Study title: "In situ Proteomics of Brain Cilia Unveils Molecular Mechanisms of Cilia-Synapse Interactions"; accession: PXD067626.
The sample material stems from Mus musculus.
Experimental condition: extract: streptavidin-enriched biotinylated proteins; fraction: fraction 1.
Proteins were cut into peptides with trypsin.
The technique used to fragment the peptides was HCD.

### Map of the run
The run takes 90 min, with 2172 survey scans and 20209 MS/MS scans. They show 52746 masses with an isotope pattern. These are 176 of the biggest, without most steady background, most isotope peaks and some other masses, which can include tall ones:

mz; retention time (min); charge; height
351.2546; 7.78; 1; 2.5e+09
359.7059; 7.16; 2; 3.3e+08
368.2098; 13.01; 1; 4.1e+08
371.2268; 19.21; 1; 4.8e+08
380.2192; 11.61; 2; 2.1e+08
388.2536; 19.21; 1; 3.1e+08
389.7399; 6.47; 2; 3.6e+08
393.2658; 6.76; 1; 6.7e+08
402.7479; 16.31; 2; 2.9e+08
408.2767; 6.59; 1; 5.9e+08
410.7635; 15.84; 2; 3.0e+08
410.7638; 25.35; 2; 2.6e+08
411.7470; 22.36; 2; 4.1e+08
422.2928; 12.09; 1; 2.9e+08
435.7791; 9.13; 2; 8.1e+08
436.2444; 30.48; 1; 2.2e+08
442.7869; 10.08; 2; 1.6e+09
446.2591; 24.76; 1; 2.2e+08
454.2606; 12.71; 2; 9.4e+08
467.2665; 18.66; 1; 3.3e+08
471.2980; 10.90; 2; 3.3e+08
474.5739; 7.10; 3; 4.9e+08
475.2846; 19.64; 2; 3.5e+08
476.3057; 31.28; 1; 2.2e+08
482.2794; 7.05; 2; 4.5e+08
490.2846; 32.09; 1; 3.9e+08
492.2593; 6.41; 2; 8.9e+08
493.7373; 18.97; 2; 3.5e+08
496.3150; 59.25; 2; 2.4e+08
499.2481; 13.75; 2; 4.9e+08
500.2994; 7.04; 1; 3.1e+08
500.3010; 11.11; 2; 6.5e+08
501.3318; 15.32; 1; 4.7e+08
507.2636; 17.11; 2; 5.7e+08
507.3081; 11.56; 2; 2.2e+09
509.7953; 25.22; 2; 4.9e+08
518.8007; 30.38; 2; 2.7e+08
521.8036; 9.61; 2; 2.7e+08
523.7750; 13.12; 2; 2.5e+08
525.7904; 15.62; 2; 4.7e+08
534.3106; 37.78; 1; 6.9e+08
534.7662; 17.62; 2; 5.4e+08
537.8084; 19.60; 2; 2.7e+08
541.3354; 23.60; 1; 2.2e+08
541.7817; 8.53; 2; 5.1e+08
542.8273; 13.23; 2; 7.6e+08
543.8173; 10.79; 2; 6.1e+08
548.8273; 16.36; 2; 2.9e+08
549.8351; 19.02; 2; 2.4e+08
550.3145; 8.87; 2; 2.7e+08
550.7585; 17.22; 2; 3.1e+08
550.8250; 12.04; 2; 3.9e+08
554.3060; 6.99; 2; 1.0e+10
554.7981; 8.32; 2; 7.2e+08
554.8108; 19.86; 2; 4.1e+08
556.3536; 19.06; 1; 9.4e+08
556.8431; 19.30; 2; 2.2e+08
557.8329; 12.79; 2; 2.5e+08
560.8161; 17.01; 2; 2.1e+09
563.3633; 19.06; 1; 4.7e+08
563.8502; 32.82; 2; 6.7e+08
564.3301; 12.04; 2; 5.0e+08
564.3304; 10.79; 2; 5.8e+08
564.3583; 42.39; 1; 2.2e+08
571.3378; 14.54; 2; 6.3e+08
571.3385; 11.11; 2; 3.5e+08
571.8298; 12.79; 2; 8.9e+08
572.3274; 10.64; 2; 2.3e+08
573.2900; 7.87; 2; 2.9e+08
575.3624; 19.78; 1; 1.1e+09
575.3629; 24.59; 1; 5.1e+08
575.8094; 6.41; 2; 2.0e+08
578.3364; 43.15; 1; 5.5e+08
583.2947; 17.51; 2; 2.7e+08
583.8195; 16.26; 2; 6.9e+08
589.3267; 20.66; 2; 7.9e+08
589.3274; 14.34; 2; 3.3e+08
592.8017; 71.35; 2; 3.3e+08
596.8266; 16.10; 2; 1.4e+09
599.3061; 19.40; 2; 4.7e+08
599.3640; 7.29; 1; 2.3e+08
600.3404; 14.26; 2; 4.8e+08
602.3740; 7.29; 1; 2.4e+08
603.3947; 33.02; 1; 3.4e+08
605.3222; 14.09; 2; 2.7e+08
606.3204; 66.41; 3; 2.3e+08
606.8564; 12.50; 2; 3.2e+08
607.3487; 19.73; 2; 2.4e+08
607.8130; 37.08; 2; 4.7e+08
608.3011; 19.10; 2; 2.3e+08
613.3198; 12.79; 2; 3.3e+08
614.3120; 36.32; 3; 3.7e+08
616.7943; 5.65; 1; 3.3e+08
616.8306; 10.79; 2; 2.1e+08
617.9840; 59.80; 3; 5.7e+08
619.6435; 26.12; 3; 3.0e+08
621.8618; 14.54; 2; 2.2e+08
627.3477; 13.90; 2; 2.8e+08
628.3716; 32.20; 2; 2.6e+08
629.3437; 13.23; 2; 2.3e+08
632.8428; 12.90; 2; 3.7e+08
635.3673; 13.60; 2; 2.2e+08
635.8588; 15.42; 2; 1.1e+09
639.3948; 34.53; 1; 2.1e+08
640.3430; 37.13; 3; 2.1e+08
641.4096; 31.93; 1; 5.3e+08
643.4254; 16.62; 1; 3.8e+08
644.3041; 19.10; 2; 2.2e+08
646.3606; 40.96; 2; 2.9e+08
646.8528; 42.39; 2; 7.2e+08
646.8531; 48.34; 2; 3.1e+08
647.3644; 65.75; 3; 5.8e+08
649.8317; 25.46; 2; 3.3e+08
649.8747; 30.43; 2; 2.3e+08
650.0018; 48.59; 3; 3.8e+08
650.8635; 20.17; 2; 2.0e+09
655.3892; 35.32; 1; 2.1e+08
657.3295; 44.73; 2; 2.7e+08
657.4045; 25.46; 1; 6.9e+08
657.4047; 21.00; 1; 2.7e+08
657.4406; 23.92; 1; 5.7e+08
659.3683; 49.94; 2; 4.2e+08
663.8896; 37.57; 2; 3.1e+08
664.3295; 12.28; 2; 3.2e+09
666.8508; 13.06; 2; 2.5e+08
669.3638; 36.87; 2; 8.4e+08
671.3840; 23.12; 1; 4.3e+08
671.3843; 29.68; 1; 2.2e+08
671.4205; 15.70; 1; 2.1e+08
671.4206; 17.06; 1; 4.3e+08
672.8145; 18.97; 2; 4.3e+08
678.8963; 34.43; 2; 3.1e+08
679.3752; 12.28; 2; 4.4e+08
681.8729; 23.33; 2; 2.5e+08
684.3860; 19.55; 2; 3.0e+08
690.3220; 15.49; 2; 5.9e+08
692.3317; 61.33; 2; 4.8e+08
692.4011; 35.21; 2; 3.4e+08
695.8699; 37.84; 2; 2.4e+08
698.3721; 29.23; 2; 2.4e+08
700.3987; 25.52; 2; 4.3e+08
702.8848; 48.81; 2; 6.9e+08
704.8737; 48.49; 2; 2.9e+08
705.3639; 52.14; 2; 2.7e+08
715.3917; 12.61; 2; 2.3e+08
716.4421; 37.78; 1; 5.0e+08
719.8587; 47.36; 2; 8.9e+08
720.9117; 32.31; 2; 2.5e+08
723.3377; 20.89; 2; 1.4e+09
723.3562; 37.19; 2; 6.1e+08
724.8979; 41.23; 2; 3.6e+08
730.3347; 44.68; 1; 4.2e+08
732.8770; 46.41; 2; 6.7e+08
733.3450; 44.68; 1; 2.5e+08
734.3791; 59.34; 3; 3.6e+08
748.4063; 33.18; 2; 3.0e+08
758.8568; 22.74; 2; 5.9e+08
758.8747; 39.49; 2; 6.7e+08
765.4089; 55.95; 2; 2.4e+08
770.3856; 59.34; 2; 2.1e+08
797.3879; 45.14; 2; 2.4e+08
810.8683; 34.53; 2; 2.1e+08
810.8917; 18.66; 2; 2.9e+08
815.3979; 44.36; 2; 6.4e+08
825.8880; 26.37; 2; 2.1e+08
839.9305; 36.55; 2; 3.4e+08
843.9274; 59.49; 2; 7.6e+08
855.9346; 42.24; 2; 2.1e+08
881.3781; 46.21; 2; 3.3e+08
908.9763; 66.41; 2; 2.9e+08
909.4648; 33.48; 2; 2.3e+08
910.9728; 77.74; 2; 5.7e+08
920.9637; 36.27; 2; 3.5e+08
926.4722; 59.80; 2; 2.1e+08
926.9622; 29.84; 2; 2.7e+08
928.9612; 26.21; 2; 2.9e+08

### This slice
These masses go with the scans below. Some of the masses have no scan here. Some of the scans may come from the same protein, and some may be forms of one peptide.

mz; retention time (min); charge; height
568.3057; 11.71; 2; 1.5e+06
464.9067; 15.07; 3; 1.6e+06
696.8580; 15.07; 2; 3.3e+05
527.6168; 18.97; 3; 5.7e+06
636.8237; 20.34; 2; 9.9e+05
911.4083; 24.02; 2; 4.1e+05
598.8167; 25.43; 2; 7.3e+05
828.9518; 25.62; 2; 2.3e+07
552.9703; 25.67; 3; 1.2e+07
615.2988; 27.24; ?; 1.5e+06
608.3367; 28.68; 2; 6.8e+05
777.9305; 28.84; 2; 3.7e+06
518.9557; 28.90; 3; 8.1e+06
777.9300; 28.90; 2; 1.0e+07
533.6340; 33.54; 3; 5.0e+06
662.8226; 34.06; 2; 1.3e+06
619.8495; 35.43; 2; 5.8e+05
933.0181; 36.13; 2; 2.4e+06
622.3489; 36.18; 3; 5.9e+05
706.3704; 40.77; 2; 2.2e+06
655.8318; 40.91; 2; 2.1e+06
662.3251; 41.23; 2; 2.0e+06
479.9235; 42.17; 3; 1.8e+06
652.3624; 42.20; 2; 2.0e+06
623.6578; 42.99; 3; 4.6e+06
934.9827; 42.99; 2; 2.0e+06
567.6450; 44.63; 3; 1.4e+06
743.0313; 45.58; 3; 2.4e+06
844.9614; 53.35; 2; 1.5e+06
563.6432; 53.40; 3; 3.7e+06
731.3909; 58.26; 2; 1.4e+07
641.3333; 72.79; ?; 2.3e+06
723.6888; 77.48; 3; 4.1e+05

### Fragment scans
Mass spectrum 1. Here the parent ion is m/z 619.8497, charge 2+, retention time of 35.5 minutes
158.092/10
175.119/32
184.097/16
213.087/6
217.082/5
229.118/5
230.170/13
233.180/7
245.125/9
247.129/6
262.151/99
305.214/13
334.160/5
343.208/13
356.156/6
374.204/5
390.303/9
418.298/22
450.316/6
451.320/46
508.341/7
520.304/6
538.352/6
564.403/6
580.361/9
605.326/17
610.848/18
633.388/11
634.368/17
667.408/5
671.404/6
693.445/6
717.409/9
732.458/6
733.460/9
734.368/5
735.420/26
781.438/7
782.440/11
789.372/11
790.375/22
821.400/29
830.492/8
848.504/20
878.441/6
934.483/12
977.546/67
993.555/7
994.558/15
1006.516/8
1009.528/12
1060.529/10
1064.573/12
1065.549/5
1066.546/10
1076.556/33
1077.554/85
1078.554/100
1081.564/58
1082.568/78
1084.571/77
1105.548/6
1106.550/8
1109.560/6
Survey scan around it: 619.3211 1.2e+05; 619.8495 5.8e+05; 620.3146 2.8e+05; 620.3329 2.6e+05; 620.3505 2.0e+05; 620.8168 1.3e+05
Candidate: [TMTpro]-ISETIESR
Est. probability: 99%
Annotation:
* 262.151 = y2
* 977.546 = b6
* 175.119 = y1
* 821.400 = y7
* 735.420 = b4
* 418.298 = b1
* 848.504 = b5
* 610.848 = precursor-H2O^2
* 605.326 = y5
* 634.368 = b3
* 305.214 = cleaved tag
* 1064.573 = b7
* 158.092 = y1-NH3
* 245.125 = y2-NH3
* 717.409 = b4-H2O
* 390.303 = a1
* 830.492 = b5-H2O
* 734.368 = y6

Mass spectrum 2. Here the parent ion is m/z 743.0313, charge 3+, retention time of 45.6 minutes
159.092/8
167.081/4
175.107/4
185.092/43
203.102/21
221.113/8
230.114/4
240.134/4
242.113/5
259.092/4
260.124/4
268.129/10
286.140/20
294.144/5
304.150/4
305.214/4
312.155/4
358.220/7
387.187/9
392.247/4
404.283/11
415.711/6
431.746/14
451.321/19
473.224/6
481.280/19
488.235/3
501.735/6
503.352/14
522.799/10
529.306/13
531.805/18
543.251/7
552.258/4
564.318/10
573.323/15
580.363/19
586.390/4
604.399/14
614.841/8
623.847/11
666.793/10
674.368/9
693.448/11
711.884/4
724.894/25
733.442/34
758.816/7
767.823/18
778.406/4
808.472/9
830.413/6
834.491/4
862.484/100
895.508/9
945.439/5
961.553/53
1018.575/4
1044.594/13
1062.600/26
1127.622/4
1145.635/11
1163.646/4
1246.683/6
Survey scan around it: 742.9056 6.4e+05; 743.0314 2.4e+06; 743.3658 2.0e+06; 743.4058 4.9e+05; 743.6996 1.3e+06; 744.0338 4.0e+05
Candidate: [TMTpro]-SHWDDGTNDSDLEK[TMTpro]
Est. probability: 99%
Annotation:
* 451.321 = y1
* 580.363 = y2
* 767.823 = b11^2
* 529.306 = b2
* 693.448 = y3
* 666.793 = b9^2
* 895.508 = y5
* 808.472 = y4
* 159.092 = imm(W)
* 543.251 = b7-H2O^2
* 758.816 = b11-H2O^2
* 473.224 = b5^2
* 501.735 = b6^2
* 830.413 = b4
* 415.711 = b4^2
* 945.439 = b5
* 552.258 = b7^2
* 392.247 = b1
* 305.214 = cleaved tag

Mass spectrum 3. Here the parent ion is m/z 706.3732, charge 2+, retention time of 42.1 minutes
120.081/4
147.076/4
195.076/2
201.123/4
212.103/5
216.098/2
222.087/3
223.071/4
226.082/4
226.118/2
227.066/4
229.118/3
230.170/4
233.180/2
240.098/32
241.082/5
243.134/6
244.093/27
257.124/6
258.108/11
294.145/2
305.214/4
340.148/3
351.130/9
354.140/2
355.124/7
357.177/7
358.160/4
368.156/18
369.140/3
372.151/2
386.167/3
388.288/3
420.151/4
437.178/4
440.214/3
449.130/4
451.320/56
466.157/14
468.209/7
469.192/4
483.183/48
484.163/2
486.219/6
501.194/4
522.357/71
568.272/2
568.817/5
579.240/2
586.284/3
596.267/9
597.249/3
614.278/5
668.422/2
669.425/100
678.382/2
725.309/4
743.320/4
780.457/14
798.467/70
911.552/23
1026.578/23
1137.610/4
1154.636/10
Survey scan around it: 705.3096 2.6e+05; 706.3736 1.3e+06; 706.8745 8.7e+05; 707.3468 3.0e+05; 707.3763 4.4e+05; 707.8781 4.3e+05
Candidate: EQQDLEFAK[TMTpro]
Est. probability: 99%
Annotation:
* 669.425 = y3
* 522.357 = y2
* 798.467 = y4
* 451.320 = y1
* 483.183 = b4-H2O
* 240.098 = b2-H2O
* 244.093 = int QD
* 1026.578 = y6
* 911.552 = y5
* 368.156 = b3-H2O
* 780.457 = y4-H2O
* 258.108 = b2
* 1154.636 = y7
* 596.267 = b5-H2O
* 357.177 = int QDL
* 243.134 = int LE
* 257.124 = int QQ
* 486.219 = int QDLE
* 241.082 = b2-NH3
* 614.278 = b5
* 568.817 = y7-H2O^2
* 501.194 = b4
* 358.160 = int DLE
* 725.309 = b6-H2O
* 120.081 = imm(F)
* 201.123 = int DL-CO
* 305.214 = cleaved tag
* 1137.610 = y7-NH3
* 743.320 = b6
* 229.118 = int DL
* 340.148 = int DLE-H2O
* 386.167 = b3
* 586.284 = a5
* 597.249 = b5-NH3
* 369.140 = b3-NH3
* 484.163 = b4-NH3
* 372.151 = int QQD
* 216.098 = int QD-CO

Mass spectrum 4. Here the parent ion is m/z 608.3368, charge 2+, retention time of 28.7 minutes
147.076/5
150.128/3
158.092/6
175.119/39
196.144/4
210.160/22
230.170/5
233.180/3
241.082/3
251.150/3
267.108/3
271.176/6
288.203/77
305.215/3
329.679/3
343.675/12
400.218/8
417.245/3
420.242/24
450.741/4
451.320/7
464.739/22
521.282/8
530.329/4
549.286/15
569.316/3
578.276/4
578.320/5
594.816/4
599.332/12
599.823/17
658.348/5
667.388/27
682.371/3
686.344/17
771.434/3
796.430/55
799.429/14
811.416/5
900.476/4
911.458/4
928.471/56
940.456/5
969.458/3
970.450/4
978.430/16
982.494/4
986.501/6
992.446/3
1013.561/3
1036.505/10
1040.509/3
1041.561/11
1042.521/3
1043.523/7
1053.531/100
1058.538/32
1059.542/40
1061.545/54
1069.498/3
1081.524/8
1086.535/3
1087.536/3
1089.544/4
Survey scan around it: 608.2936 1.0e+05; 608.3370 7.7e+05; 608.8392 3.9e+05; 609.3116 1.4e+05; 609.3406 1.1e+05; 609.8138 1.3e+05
Candidate: [TMTpro]-DEHLELR
Est. probability: 99%
Annotation:
* 288.203 = y2
* 928.471 = b5
* 796.430 = y6
* 175.119 = y1
* 667.388 = y5
* 420.242 = b1
* 464.739 = b5^2
* 686.344 = b3
* 599.823 = precursor-NH3^2
* 549.286 = b2
* 799.429 = b4
* 599.332 = precursor-H2O^2
* 1041.561 = b6
* 521.282 = b6^2
* 400.218 = b4^2
* 158.092 = y1-NH3
* 271.176 = y2-NH3
* 658.348 = a3
* 900.476 = a5
* 530.329 = y4
* 417.245 = y3
* 1013.561 = a6
* 771.434 = a4
* 251.150 = int HL
* 305.215 = cleaved tag
* 267.108 = int EH

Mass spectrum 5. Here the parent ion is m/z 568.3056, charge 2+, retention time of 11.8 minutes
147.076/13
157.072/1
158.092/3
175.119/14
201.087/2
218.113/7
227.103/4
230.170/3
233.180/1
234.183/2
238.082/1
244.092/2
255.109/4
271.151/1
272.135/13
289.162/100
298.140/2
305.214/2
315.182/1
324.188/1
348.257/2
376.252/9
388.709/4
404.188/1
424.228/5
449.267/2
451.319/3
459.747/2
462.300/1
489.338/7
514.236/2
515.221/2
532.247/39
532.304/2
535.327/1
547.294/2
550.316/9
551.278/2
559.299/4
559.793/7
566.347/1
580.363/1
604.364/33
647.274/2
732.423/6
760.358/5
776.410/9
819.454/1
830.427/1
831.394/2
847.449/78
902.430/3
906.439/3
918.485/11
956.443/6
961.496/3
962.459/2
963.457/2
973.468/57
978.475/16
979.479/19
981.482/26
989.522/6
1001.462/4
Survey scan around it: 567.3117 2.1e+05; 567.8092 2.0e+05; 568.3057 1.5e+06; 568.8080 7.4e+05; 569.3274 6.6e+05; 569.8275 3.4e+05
Candidate: [TMTpro]-ALDQDNR
Est. probability: 99%
Annotation:
* 289.162 = y2
* 847.449 = b5
* 532.247 = y4
* 604.364 = b3
* 175.119 = y1
* 272.135 = y2-NH3
* 376.252 = b1
* 489.338 = b2
* 559.793 = precursor-NH3^2
* 732.423 = b4
* 760.358 = y6
* 559.299 = precursor-H2O^2
* 961.496 = b6
* 158.092 = y1-NH3
* 305.214 = cleaved tag
* 514.236 = y4-H2O
* 348.257 = a1
* 647.274 = y5
* 244.092 = int DQ
* 515.221 = y4-NH3
* 404.188 = y3
* 271.151 = y2-H2O
* 830.427 = b5-NH3
* 819.454 = a5

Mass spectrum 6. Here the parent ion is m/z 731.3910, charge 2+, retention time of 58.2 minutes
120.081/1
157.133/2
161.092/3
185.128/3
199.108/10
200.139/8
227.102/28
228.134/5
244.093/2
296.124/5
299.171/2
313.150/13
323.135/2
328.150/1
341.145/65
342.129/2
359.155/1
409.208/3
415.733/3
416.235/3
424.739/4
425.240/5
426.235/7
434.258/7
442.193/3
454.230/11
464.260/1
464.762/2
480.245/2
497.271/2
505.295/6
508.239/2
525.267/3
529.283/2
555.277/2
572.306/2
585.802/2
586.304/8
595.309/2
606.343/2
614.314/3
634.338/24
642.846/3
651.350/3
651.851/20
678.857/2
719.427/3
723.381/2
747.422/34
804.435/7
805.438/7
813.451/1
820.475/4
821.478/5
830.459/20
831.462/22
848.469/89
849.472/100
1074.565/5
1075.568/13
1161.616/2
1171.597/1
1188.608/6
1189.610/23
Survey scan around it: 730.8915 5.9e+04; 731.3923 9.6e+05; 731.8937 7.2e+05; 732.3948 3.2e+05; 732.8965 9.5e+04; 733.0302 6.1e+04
Candidate: [TMTpro]-EAELTPENIAA
Est. probability: 99%
Annotation:
* 848.469 = b5
* 341.145 = int PEN
* 747.422 = b4
* 634.338 = b3
* 830.459 = b5-H2O
* 454.230 = int PENI
* 434.258 = b1
* 1188.608 = b8
* 505.295 = b2
* 1074.565 = b7
* 820.475 = a5
* 614.314 = y6
* 525.267 = int PENIA
* 442.193 = int TPEN
* 719.427 = a4
* 161.092 = y2
* 606.343 = a3
* 323.135 = int PEN-H2O
* 299.171 = int NIA
* 328.150 = int TPE

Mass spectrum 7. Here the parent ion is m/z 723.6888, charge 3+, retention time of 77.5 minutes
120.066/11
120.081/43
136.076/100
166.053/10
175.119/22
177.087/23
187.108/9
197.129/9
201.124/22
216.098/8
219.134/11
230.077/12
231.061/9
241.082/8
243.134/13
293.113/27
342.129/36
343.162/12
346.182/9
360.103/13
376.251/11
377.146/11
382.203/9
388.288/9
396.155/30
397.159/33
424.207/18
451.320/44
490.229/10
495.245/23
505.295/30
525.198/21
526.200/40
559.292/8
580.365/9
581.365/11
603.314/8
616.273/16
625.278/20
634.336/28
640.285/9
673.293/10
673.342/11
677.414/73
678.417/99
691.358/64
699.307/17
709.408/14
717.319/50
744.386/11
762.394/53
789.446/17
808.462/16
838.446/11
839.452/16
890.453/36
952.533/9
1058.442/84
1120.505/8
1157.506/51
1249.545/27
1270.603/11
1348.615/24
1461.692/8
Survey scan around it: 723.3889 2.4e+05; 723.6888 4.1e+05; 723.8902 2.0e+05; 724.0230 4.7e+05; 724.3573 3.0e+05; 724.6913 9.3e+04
Candidate: [TMTpro]-AEEGAQDDEVLLDNFVT
Est. probability: 99%
Annotation:
* 691.358 = b4
* 762.394 = b5
* 120.081 = imm(F)
* 890.453 = b6
* 505.295 = b2
* 634.336 = b3
* 1249.545 = b9
* 1348.615 = b10
* 201.124 = y2-H2O
* 360.103 = int DDE
* 343.162 = int LDN
* 673.342 = b4-H2O
* 120.066 = y1
* 376.251 = b1
* 744.386 = b5-H2O
* 377.146 = int DNF
* 219.134 = y2
* 490.229 = int LDNF
* 1120.505 = b8
* 1461.692 = b11

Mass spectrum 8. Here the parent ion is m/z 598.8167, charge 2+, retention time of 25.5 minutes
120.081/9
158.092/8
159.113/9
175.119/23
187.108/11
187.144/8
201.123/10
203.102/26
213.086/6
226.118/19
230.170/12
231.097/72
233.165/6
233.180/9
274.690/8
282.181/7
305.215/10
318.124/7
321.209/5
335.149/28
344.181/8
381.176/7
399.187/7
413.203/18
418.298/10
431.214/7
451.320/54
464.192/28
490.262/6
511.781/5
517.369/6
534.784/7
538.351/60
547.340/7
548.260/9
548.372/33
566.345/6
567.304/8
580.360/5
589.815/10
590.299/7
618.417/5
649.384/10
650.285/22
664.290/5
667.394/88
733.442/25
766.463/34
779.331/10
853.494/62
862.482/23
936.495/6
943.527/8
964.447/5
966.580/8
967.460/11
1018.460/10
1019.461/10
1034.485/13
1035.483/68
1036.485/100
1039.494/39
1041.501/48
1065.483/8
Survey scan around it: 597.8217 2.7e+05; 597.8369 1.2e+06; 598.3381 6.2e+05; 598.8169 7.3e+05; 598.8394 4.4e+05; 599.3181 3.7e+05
Candidate: [TMTpro]-LVTDEC[Carbamidomethyl]R
Est. probability: 98%
Annotation:
* 464.192 = y3
* 335.149 = y2
* 733.442 = b4
* 862.482 = b5
* 175.119 = y1
* 589.815 = precursor-H2O^2
* 779.331 = y6
* 305.215 = cleaved tag
* 418.298 = b1
* 158.092 = y1-NH3
* 318.124 = y2-NH3
* 590.299 = precursor-NH3^2
* 517.369 = b2
* 618.417 = b3

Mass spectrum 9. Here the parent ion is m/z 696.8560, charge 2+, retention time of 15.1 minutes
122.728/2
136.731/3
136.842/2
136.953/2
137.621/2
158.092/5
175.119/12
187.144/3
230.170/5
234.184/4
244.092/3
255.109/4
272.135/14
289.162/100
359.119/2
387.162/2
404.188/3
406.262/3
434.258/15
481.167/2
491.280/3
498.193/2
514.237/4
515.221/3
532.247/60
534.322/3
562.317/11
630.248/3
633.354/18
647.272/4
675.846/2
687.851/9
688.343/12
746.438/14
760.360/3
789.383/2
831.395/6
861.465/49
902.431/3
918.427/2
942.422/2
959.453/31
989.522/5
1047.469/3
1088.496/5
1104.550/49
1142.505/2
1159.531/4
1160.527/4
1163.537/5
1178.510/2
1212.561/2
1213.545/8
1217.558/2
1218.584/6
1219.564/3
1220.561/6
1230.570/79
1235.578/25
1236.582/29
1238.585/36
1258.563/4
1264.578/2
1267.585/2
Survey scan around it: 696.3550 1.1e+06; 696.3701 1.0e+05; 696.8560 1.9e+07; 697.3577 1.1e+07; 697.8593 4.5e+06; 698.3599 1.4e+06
Relative to scan 5, the neutral mass is about 257.10 Da heavier. The peaks in common include that scan's y1, y2, y3, y4, y5 and y6. Moved by the same mass: that scan's b1 to 633.354 (b4 here), b2 to 746.438 (b5 here), b3 to 861.465 (b6 here), b4 to 989.522 (b7 here), b5 to 1104.550 (b8 here).
Candidate: [TMTpro]-EGAALDQDNR
Est. probability: 99%
Annotation:
* 289.162 = y2
* 532.247 = y4
* 1104.550 = b8
* 861.465 = b6
* 959.453 = y9
* 633.354 = b4
* 434.258 = b1
* 272.135 = y2-NH3
* 746.438 = b5
* 175.119 = y1
* 688.343 = precursor-NH3^2
* 562.317 = b3
* 687.851 = precursor-H2O^2
* 1218.584 = b9
* 831.395 = y7
* 989.522 = b7
* 158.092 = y1-NH3
* 647.272 = y5
* 514.237 = y4-H2O
* 515.221 = y4-NH3
* 404.188 = y3
* 902.431 = y8
* 760.360 = y6
* 491.280 = b2
* 406.262 = a1
* 630.248 = y5-NH3
* 534.322 = a3
* 244.092 = int DQ
* 359.119 = int DQD
* 942.422 = y9-NH3
* 387.162 = y3-NH3

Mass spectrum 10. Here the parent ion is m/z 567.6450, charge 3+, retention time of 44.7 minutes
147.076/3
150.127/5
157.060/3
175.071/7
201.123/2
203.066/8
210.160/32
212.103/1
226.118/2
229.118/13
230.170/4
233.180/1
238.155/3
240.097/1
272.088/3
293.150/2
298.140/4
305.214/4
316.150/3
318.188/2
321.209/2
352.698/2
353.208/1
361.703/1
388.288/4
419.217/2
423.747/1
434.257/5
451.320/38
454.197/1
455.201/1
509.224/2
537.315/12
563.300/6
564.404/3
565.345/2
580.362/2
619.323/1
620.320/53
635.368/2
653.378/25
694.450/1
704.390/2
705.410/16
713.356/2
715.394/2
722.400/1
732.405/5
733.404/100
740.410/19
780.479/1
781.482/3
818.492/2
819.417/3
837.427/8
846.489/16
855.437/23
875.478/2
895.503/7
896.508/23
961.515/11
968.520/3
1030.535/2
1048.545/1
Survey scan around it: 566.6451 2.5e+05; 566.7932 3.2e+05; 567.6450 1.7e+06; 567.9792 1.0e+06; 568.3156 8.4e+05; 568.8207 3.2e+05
Candidate: [TMTpro]-EEGIIDSSDK[TMTpro]
Est. probability: 99%
Annotation:
* 733.404 = b4
* 620.320 = b3
* 451.320 = y1
* 653.378 = y3
* 855.437 = y5
* 740.410 = y4
* 846.489 = b5
* 705.410 = a4
* 229.118 = int ID
* 961.515 = b6
* 203.066 = int DS
* 837.427 = y5-H2O
* 175.071 = int SS
* 563.300 = b2
* 434.257 = b1
* 305.214 = cleaved tag
* 298.140 = int IDS-H2O
* 147.076 = int SS-CO
* 157.060 = int SS-H2O
* 316.150 = int IDS
* 968.520 = y6
* 715.394 = b4-H2O
* 635.368 = y3-H2O
* 201.123 = int ID-CO
* 318.188 = y3-H2O^2
* 1030.535 = b7-H2O
* 419.217 = y5-H2O^2
* 818.492 = a5
* 722.400 = y4-H2O
* 361.703 = y4-H2O^2
* 1048.545 = b7

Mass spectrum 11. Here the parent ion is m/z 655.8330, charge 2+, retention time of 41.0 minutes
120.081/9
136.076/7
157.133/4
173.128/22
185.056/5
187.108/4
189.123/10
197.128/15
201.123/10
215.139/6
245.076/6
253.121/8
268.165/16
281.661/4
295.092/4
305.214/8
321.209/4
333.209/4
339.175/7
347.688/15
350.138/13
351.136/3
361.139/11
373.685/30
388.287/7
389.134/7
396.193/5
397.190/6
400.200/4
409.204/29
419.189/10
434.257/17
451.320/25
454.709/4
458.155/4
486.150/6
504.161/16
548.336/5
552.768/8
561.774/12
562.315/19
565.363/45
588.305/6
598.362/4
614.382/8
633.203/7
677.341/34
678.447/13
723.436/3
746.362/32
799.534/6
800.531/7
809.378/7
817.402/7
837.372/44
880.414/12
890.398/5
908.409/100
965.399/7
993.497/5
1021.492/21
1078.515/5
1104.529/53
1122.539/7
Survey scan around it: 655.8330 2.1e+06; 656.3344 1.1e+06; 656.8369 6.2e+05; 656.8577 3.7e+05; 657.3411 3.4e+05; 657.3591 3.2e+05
Candidate: [TMTpro]-EQDC[Carbamidomethyl]ALTVA
Est. probability: 99%
Annotation:
* 908.409 = b5
* 1104.529 = b7-H2O
* 837.372 = b4
* 677.341 = b3
* 1021.492 = b6
* 562.315 = b2
* 434.257 = b1
* 880.414 = a5
* 189.123 = y2
* 305.214 = cleaved tag
* 1122.539 = b7
* 809.378 = a4
* 993.497 = a6
* 890.398 = b5-H2O

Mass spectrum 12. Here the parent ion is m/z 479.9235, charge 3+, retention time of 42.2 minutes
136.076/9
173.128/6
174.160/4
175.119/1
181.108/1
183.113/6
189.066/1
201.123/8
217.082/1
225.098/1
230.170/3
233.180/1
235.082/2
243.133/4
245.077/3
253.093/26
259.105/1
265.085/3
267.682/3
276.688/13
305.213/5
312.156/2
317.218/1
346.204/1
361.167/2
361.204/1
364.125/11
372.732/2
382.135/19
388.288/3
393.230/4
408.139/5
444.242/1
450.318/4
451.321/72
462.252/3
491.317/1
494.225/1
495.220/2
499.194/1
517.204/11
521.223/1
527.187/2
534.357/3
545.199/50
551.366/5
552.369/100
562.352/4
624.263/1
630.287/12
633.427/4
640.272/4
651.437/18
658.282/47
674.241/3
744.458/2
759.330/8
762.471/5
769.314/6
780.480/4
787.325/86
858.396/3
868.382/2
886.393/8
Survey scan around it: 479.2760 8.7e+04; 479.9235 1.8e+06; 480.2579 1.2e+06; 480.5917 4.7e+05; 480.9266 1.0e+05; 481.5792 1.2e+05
Candidate: HDEYLEVTK[TMTpro]
Est. probability: 99%
Annotation:
* 552.369 = y2
* 787.325 = b6
* 451.321 = y1
* 545.199 = b4
* 658.282 = b5
* 253.093 = b2
* 382.135 = b3
* 651.437 = y3
* 276.688 = y2^2
* 630.287 = a5
* 364.125 = b3-H2O
* 517.204 = a4
* 136.076 = imm(Y)
* 886.393 = b7
* 759.330 = a6
* 201.123 = int VT
* 769.314 = b6-H2O
* 183.113 = int VT-H2O
* 173.128 = int VT-CO
* 305.213 = cleaved tag
* 762.471 = y4-H2O
* 408.139 = int DEY
* 633.427 = y3-H2O
* 780.480 = y4
* 640.272 = b5-H2O
* 243.133 = int LE
* 245.077 = int DE
* 267.682 = y2-H2O^2
* 858.396 = a7
* 534.357 = y2-H2O
* 235.082 = b2-H2O
* 868.382 = b7-H2O
* 527.187 = b4-H2O
* 317.218 = y3-H2O^2
* 217.082 = int DE-CO
* 521.223 = int DEYL
* 494.225 = b8^2
* 225.098 = a2

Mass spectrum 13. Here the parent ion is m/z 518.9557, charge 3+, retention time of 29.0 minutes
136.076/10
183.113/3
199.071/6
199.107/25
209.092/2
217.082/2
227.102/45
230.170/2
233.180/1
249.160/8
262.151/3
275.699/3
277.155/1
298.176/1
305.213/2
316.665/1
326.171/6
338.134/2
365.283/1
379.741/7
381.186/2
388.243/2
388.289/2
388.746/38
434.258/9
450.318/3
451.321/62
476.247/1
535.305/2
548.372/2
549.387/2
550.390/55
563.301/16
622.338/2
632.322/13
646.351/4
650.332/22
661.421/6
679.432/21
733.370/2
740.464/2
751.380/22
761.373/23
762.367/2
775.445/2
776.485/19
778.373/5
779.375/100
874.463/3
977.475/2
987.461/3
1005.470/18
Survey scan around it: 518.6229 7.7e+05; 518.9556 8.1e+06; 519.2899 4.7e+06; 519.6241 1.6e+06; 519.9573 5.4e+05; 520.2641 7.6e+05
Candidate: [TMTpro]-EESEPEVK[TMTpro]
Est. probability: 99%
Annotation:
* 779.375 = b4
* 451.321 = y1
* 550.390 = y2
* 227.102 = int EP
* 388.746 = y4^2
* 199.107 = int EP-CO
* 650.332 = b3
* 751.380 = a4
* 679.432 = y3
* 776.485 = y4
* 1005.470 = b6
* 563.301 = b2
* 632.322 = b3-H2O
* 434.258 = b1
* 379.741 = y4-H2O^2
* 661.421 = y3-H2O
* 326.171 = int PEV
* 199.071 = int ES-H2O
* 987.461 = b6-H2O
* 275.699 = y2^2
* 217.082 = int ES
* 622.338 = a3
* 977.475 = a6
* 305.213 = cleaved tag
* 209.092 = int EP-H2O
* 535.305 = a2

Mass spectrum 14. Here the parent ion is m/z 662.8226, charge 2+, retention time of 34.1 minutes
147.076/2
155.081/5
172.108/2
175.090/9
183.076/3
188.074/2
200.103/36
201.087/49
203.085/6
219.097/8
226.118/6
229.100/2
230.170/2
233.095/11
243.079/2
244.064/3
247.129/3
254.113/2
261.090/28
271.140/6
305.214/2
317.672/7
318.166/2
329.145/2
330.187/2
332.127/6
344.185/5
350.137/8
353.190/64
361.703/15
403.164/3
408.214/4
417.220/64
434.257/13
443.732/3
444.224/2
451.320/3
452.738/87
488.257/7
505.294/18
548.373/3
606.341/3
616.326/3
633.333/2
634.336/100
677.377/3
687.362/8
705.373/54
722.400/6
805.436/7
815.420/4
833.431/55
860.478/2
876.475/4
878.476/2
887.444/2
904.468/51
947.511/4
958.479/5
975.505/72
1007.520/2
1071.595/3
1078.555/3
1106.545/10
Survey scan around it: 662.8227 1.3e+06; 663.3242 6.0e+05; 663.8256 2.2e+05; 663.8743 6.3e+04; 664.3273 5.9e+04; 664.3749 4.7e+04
Candidate: [TMTpro]-EAEAQAAMEA
Est. probability: 99%
Annotation:
* 634.336 = b3
* 975.505 = b7
* 833.431 = b5
* 705.373 = b4
* 904.468 = b6
* 201.087 = y2-H2O
* 200.103 = int AQ
* 261.090 = int ME
* 505.294 = b2
* 434.257 = b1
* 233.095 = int ME-CO
* 1106.545 = b8
* 175.090 = int AM-CO
* 687.362 = b4-H2O
* 350.137 = y3
* 219.097 = y2
* 805.436 = a5
* 203.085 = int AM
* 332.127 = y3-H2O
* 271.140 = int AQA
* 958.479 = b7-NH3
* 947.511 = a7
* 815.420 = b5-H2O
* 876.475 = a6
* 606.341 = a3
* 616.326 = b3-H2O
* 677.377 = a4
* 1078.555 = a8
* 403.164 = y4-H2O
* 305.214 = cleaved tag
* 172.108 = int AQ-CO
* 887.444 = b6-NH3
* 329.145 = int EAQ
* 243.079 = int ME-H2O

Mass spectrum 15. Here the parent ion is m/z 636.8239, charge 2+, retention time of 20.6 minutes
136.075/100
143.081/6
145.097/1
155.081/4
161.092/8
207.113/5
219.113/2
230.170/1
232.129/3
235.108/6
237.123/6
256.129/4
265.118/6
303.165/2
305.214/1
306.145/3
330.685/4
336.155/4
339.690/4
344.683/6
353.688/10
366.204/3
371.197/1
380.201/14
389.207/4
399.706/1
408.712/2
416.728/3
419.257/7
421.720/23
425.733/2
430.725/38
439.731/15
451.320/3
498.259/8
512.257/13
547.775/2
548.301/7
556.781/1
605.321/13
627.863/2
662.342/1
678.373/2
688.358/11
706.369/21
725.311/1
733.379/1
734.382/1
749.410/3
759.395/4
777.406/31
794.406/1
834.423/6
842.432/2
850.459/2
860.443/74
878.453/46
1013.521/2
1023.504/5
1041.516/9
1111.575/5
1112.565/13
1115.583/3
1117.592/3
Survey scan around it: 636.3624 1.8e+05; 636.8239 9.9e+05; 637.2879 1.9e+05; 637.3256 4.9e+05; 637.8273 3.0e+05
Candidate: [TMTpro]-NEGTATYAAA
Est. probability: 99%
Annotation:
* 136.075 = imm(Y)
* 860.443 = b6-H2O
* 878.453 = b6
* 777.406 = b5
* 706.369 = b4
* 605.321 = b3
* 688.358 = b4-H2O
* 1041.516 = b7
* 161.092 = y2
* 419.257 = b1
* 548.301 = b2
* 235.108 = int YA
* 237.123 = int TY-CO
* 265.118 = int TY
* 143.081 = y2-H2O
* 1023.504 = b7-H2O
* 207.113 = int YA-CO
* 336.155 = int ATY
* 759.395 = b5-H2O
* 232.129 = y3
* 749.410 = a5
* 306.145 = int YAA
* 1013.521 = a7
* 850.459 = a6
* 678.373 = a4
* 305.214 = cleaved tag

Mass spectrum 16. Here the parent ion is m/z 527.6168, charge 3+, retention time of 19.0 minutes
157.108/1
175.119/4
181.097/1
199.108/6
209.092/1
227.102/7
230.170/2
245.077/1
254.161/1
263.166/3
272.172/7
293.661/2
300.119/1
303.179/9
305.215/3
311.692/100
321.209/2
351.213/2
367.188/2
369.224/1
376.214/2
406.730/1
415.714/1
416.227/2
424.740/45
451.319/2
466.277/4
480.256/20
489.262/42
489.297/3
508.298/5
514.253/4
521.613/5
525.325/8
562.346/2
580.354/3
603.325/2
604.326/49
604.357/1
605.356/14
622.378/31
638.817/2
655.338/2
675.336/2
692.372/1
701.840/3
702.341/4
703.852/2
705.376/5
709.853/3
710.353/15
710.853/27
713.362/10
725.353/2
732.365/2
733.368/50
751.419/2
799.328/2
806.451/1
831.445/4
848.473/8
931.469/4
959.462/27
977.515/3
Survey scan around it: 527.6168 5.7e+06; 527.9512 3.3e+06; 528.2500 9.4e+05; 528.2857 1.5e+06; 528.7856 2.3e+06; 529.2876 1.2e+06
Candidate: [TMTpro]-PSDEPEPPRPR
Est. probability: 99%
Annotation:
* 311.692 = y5^2
* 733.368 = b4
* 604.326 = b3
* 424.740 = y7^2
* 489.262 = y8^2
* 622.378 = y5
* 959.462 = b6
* 480.256 = y8-H2O^2
* 605.356 = y5-NH3
* 303.179 = y5-NH3^2
* 525.325 = y4
* 848.473 = y7
* 227.102 = int EP
* 272.172 = y2
* 199.108 = int EP-CO
* 508.298 = y4-NH3
* 705.376 = a4
* 521.613 = precursor-H2O^3
* 175.119 = y1
* 831.445 = y7-NH3
* 931.469 = a6
* 977.515 = y8
* 305.215 = cleaved tag
* 489.297 = b2
* 263.166 = y4^2
* 751.419 = y6
* 351.213 = int PPR
* 416.227 = y7-NH3^2
* 655.338 = b9^2
* 376.214 = y6^2
* 245.077 = int DE
* 157.108 = y1-H2O
* 209.092 = int EP-H2O
* 254.161 = y2-H2O

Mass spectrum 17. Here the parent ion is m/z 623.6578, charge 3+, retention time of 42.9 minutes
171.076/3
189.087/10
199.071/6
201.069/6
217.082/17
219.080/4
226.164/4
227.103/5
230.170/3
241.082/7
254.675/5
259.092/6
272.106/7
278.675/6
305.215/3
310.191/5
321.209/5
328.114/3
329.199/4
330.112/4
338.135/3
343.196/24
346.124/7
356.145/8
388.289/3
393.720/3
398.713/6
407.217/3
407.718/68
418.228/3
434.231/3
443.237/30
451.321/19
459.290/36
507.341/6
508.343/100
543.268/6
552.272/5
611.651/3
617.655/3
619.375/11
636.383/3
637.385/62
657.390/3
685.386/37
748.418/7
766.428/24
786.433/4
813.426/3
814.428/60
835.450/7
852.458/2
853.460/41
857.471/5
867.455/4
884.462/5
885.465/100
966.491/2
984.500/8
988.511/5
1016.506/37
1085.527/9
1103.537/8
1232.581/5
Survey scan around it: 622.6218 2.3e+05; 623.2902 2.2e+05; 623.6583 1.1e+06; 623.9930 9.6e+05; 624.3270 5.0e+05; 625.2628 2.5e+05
Candidate: [TMTpro]-PGPEEAMSEEGK[TMTpro]
Est. probability: 99%
Annotation:
* 885.465 = b6
* 508.343 = y2
* 637.385 = y3
* 814.428 = b5
* 853.460 = y5
* 685.386 = b4
* 1016.506 = b7
* 459.290 = b2
* 766.428 = y4
* 451.321 = y1
* 217.082 = int SE
* 619.375 = y3-H2O
* 189.087 = int SE-CO
* 1085.527 = b8-H2O
* 356.145 = int PEE
* 1103.537 = b8
* 984.500 = y6
* 346.124 = int SEE
* 748.418 = y4-H2O
* 241.082 = int EE-H2O
* 835.450 = y5-H2O
* 201.069 = int MS-H2O
* 259.092 = int EE
* 199.071 = int SE-H2O
* 857.471 = a6
* 310.191 = y3-H2O^2
* 227.103 = int PE
* 988.511 = a7
* 254.675 = y2^2
* 1232.581 = b9
* 867.455 = b6-H2O
* 786.433 = a5
* 226.164 = y1^2
* 219.080 = int MS
* 305.215 = cleaved tag
* 418.228 = y5-H2O^2
* 338.135 = int PEE-H2O
* 328.114 = int SEE-H2O
* 617.655 = precursor-H2O^3
* 657.390 = a4
* 966.491 = y6-H2O

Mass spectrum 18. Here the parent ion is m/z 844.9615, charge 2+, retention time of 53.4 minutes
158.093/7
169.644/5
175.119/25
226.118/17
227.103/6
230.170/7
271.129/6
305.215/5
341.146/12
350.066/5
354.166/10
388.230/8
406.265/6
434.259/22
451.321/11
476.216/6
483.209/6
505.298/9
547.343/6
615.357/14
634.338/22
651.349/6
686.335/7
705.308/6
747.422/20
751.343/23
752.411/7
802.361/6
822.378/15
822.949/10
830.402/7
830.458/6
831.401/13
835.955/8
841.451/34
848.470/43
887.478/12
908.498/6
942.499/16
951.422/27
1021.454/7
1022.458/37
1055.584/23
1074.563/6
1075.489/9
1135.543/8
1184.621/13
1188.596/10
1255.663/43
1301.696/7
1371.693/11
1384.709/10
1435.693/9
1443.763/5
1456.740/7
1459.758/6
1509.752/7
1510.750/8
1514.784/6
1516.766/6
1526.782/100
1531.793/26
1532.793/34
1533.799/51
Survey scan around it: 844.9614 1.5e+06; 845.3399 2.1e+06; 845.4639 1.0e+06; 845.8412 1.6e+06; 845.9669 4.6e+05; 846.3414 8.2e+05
Against scan 6, this peptide measures about 227.14 Da heavier. Shared peaks include that scan's b1, b2, b3, b4, b5, b7 and b8. Moved by the same mass: that scan's y2 to 388.230 (y4 here), y6 to 841.451 (y8 here).
Candidate: [TMTpro]-EAELTPENIAAAR
Est. probability: 99%
Annotation:
* 848.470 = b5
* 1255.663 = y12
* 841.451 = y8
* 175.119 = y1
* 1055.584 = y10
* 634.338 = b3
* 434.259 = b1
* 747.422 = b4
* 942.499 = y9
* 615.357 = y6
* 1184.621 = y11
* 341.146 = int PEN
* 1188.596 = b8
* 505.298 = b2
* 835.955 = precursor-H2O^2
* 388.230 = y4
* 158.093 = y1-NH3
* 1301.696 = b9
* 1074.563 = b7
* 830.458 = b5-H2O
* 406.265 = a1
* 1514.784 = b12
* 1443.763 = b11
* 305.215 = cleaved tag

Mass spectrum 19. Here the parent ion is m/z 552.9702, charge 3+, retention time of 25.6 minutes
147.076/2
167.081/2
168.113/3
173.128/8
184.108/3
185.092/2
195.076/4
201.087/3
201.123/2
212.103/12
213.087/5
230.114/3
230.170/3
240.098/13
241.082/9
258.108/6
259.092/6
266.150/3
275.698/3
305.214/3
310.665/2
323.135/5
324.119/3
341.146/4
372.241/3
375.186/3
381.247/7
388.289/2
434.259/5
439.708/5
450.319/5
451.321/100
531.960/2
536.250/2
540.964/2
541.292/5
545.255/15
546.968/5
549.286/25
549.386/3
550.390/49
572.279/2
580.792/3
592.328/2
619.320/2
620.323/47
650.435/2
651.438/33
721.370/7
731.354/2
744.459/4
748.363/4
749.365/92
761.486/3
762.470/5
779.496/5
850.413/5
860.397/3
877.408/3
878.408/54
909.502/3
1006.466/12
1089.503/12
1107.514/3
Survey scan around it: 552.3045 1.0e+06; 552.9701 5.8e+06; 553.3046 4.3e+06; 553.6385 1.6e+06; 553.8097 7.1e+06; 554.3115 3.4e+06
Candidate: [TMTpro]-EDAEEQTVK[TMTpro]
Est. probability: 99%
Annotation:
* 451.321 = y1
* 749.365 = b4
* 878.408 = b5
* 550.390 = y2
* 620.323 = b3
* 651.438 = y3
* 549.286 = b2
* 240.098 = int EQ-H2O
* 1006.466 = b6
* 1089.503 = b7-H2O
* 212.103 = int QT-H2O
* 241.082 = int EE-H2O
* 173.128 = int TV-CO
* 721.370 = a4
* 381.247 = y4-H2O^2
* 258.108 = int EQ
* 259.092 = int EE
* 434.259 = b1
* 546.968 = precursor-H2O^3
* 762.470 = y4-NH3
* 850.413 = a5
* 779.496 = y4
* 761.486 = y4-H2O
* 275.698 = y2^2
* 230.114 = int QT
* 860.397 = b5-H2O
* 201.087 = int AE
* 1107.514 = b7
* 305.214 = cleaved tag
* 592.328 = a3
* 731.354 = b4-H2O
* 201.123 = int TV

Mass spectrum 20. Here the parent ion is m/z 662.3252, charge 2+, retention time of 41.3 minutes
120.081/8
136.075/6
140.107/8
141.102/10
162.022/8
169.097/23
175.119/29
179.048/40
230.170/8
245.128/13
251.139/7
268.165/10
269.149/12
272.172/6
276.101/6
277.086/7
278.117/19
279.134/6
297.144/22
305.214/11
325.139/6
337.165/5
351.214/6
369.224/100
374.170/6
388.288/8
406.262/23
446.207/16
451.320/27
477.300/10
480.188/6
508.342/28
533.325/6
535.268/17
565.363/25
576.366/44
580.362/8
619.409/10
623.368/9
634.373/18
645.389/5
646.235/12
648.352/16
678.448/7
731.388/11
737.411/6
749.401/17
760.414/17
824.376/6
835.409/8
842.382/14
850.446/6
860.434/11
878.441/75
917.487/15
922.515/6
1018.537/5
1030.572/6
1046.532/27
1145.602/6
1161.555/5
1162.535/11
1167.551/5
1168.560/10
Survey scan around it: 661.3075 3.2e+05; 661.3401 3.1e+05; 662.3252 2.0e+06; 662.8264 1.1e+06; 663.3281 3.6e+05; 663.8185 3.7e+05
Candidate: [TMTpro]-DDITEPAVC[Carbamidomethyl]
Est. probability: 99%
Annotation:
* 878.441 = b5
* 179.048 = y1
* 1046.532 = b7
* 278.117 = y2
* 535.268 = b2
* 749.401 = b4
* 446.207 = y4
* 648.352 = b3
* 305.214 = cleaved tag
* 860.434 = b5-H2O
* 731.388 = b4-H2O
* 268.165 = int PAV
* 850.446 = a5
* 1145.602 = b8
* 1018.537 = a7

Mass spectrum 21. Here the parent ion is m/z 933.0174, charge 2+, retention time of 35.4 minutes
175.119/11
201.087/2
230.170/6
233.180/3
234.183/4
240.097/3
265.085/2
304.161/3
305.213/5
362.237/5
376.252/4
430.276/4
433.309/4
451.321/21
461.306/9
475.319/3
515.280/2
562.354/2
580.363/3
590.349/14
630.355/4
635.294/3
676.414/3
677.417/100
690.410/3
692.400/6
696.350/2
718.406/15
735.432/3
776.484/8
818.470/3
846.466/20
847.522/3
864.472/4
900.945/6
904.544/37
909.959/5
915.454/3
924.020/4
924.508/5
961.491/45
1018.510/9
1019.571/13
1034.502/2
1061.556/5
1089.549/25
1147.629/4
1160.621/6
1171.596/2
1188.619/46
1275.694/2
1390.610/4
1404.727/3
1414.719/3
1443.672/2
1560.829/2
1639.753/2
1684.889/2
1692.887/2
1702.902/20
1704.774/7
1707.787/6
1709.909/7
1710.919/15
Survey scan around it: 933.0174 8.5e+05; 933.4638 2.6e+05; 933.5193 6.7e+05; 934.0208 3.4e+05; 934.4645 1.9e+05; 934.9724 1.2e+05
Candidate: [TMTpro]-GVEQQDGAVPEK[TMTpro]
Est. probability: 99%
Annotation:
* 677.417 = y3
* 1188.619 = b9
* 961.491 = b6
* 904.544 = y6
* 1089.549 = b8
* 451.321 = y1
* 846.466 = b5
* 718.406 = b4
* 590.349 = b3
* 1019.571 = y7
* 461.306 = b2
* 1018.510 = b7
* 776.484 = y4
* 1160.621 = a9
* 305.213 = cleaved tag
* 362.237 = b1
* 924.508 = precursor-NH3^2
* 1061.556 = a8
* 924.020 = precursor-H2O^2
* 1147.629 = y8
* 433.309 = a2
* 1414.719 = b11
* 818.470 = a5
* 1404.727 = y10
* 580.363 = y2
* 690.410 = a4
* 847.522 = y5
* 1171.596 = b9-NH3
* 1275.694 = y9
* 562.354 = a3

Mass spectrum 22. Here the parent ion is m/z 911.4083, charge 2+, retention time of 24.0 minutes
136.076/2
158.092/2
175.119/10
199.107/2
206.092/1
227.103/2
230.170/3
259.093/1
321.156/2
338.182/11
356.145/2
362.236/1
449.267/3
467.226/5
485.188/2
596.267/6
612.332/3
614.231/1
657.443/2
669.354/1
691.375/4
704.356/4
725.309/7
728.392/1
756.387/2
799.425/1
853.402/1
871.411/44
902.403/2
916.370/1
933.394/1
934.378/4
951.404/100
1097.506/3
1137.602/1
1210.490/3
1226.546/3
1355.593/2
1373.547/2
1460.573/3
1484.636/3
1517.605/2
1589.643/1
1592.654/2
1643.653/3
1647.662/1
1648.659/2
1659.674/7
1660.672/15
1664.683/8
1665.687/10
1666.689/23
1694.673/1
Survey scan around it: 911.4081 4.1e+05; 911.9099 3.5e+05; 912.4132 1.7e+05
Candidate: [TMTpro]-GSYGSDPEEEEYR
Est. probability: 99%
Annotation:
* 951.404 = y7
* 871.411 = b6
* 338.182 = y2
* 175.119 = y1
* 725.309 = y5
* 596.267 = y4
* 467.226 = y3
* 934.378 = y7-NH3
* 1097.506 = b8
* 1210.490 = y10
* 449.267 = b2
* 1484.636 = b11
* 1460.573 = y12
* 612.332 = b3
* 1226.546 = b9
* 756.387 = b5
* 227.103 = int PE
* 136.076 = imm(Y)
* 1355.593 = b10
* 1373.547 = y11
* 902.403 = precursor-H2O^2
* 356.145 = int PEE
* 485.188 = int PEEE
* 321.156 = y2-NH3
* 158.092 = y1-NH3
* 199.107 = int PE-CO
* 933.394 = y7-H2O
* 362.236 = b1
* 669.354 = b4
* 853.402 = b6-H2O
* 259.093 = int EE
* 614.231 = int PEEEE
* 728.392 = a5

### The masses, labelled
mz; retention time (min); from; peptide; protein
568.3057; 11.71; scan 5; [TMTpro]-ALDQDNR; Map1a
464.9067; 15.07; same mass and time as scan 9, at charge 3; [TMTpro]-EGAALDQDNR; Map1a
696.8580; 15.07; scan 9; [TMTpro]-EGAALDQDNR; Map1a
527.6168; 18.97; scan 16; [TMTpro]-PSDEPEPPRPR; Plxnb1
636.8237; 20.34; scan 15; [TMTpro]-NEGTATYAAA; Jup
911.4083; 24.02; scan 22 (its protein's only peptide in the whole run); [TMTpro]-GSYGSDPEEEEYR; Tjp2 (rests on one peptide)
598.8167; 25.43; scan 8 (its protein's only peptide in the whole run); [TMTpro]-LVTDEC[Carbamidomethyl]R; Nt5c3a (rests on one peptide)
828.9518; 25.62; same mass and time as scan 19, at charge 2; [TMTpro]-EDAEEQTVK[TMTpro]; Map1a
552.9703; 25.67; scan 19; [TMTpro]-EDAEEQTVK[TMTpro]; Map1a
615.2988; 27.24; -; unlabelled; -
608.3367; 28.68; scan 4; [TMTpro]-DEHLELR; Map1a
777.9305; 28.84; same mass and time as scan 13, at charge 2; [TMTpro]-EESEPEVK[TMTpro]; Map1a
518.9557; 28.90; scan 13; [TMTpro]-EESEPEVK[TMTpro]; Map1a
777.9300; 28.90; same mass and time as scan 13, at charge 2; [TMTpro]-EESEPEVK[TMTpro]; Map1a
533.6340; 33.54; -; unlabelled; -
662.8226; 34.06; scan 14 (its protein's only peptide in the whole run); [TMTpro]-EAEAQAAMEA; Cplx1 (rests on one peptide)
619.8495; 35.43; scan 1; [TMTpro]-ISETIESR; Ccdc88a
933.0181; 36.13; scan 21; [TMTpro]-GVEQQDGAVPEK[TMTpro]; Map1a
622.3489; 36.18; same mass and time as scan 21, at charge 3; [TMTpro]-GVEQQDGAVPEK[TMTpro]; Map1a
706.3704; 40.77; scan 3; EQQDLEFAK[TMTpro]; Psmd3
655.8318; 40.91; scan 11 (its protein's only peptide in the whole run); [TMTpro]-EQDC[Carbamidomethyl]ALTVA; Otud6b (rests on one peptide)
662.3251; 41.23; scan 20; [TMTpro]-DDITEPAVC[Carbamidomethyl]; Jup
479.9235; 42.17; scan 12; HDEYLEVTK[TMTpro]; Map1a
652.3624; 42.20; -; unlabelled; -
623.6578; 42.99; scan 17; [TMTpro]-PGPEEAMSEEGK[TMTpro]; Map1a
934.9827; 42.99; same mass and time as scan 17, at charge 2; [TMTpro]-PGPEEAMSEEGK[TMTpro]; Map1a
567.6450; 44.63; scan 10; [TMTpro]-EEGIIDSSDK[TMTpro]; Eif5
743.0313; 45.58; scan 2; [TMTpro]-SHWDDGTNDSDLEK[TMTpro]; Map1a
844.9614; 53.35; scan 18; [TMTpro]-EAELTPENIAAAR; Map1a
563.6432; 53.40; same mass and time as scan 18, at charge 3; [TMTpro]-EAELTPENIAAAR; Map1a
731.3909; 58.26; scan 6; [TMTpro]-EAELTPENIAA; Map1a
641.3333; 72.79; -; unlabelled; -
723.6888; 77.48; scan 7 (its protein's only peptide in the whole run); [TMTpro]-AEEGAQDDEVLLDNFVT; Cyp46a1 (rests on one peptide)

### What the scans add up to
- Scans 2, 4, 5, 6, 9, 12, 13, 17, 18, 19 and 21: 11 peptides of Microtubule-associated protein 1A (Map1a, Q9QYR6). These scans cover residues 629-649, 1036-1056, 1463-1469, 1533-1542, 1586-1597, 2073-2086 and 2188-2196 of its 2776 residues.
- Scans 15 and 20: 2 peptides of Junction plakoglobin (Jup, Q02257). These scans cover residues 449-457 and 638-647 of its 745 residues.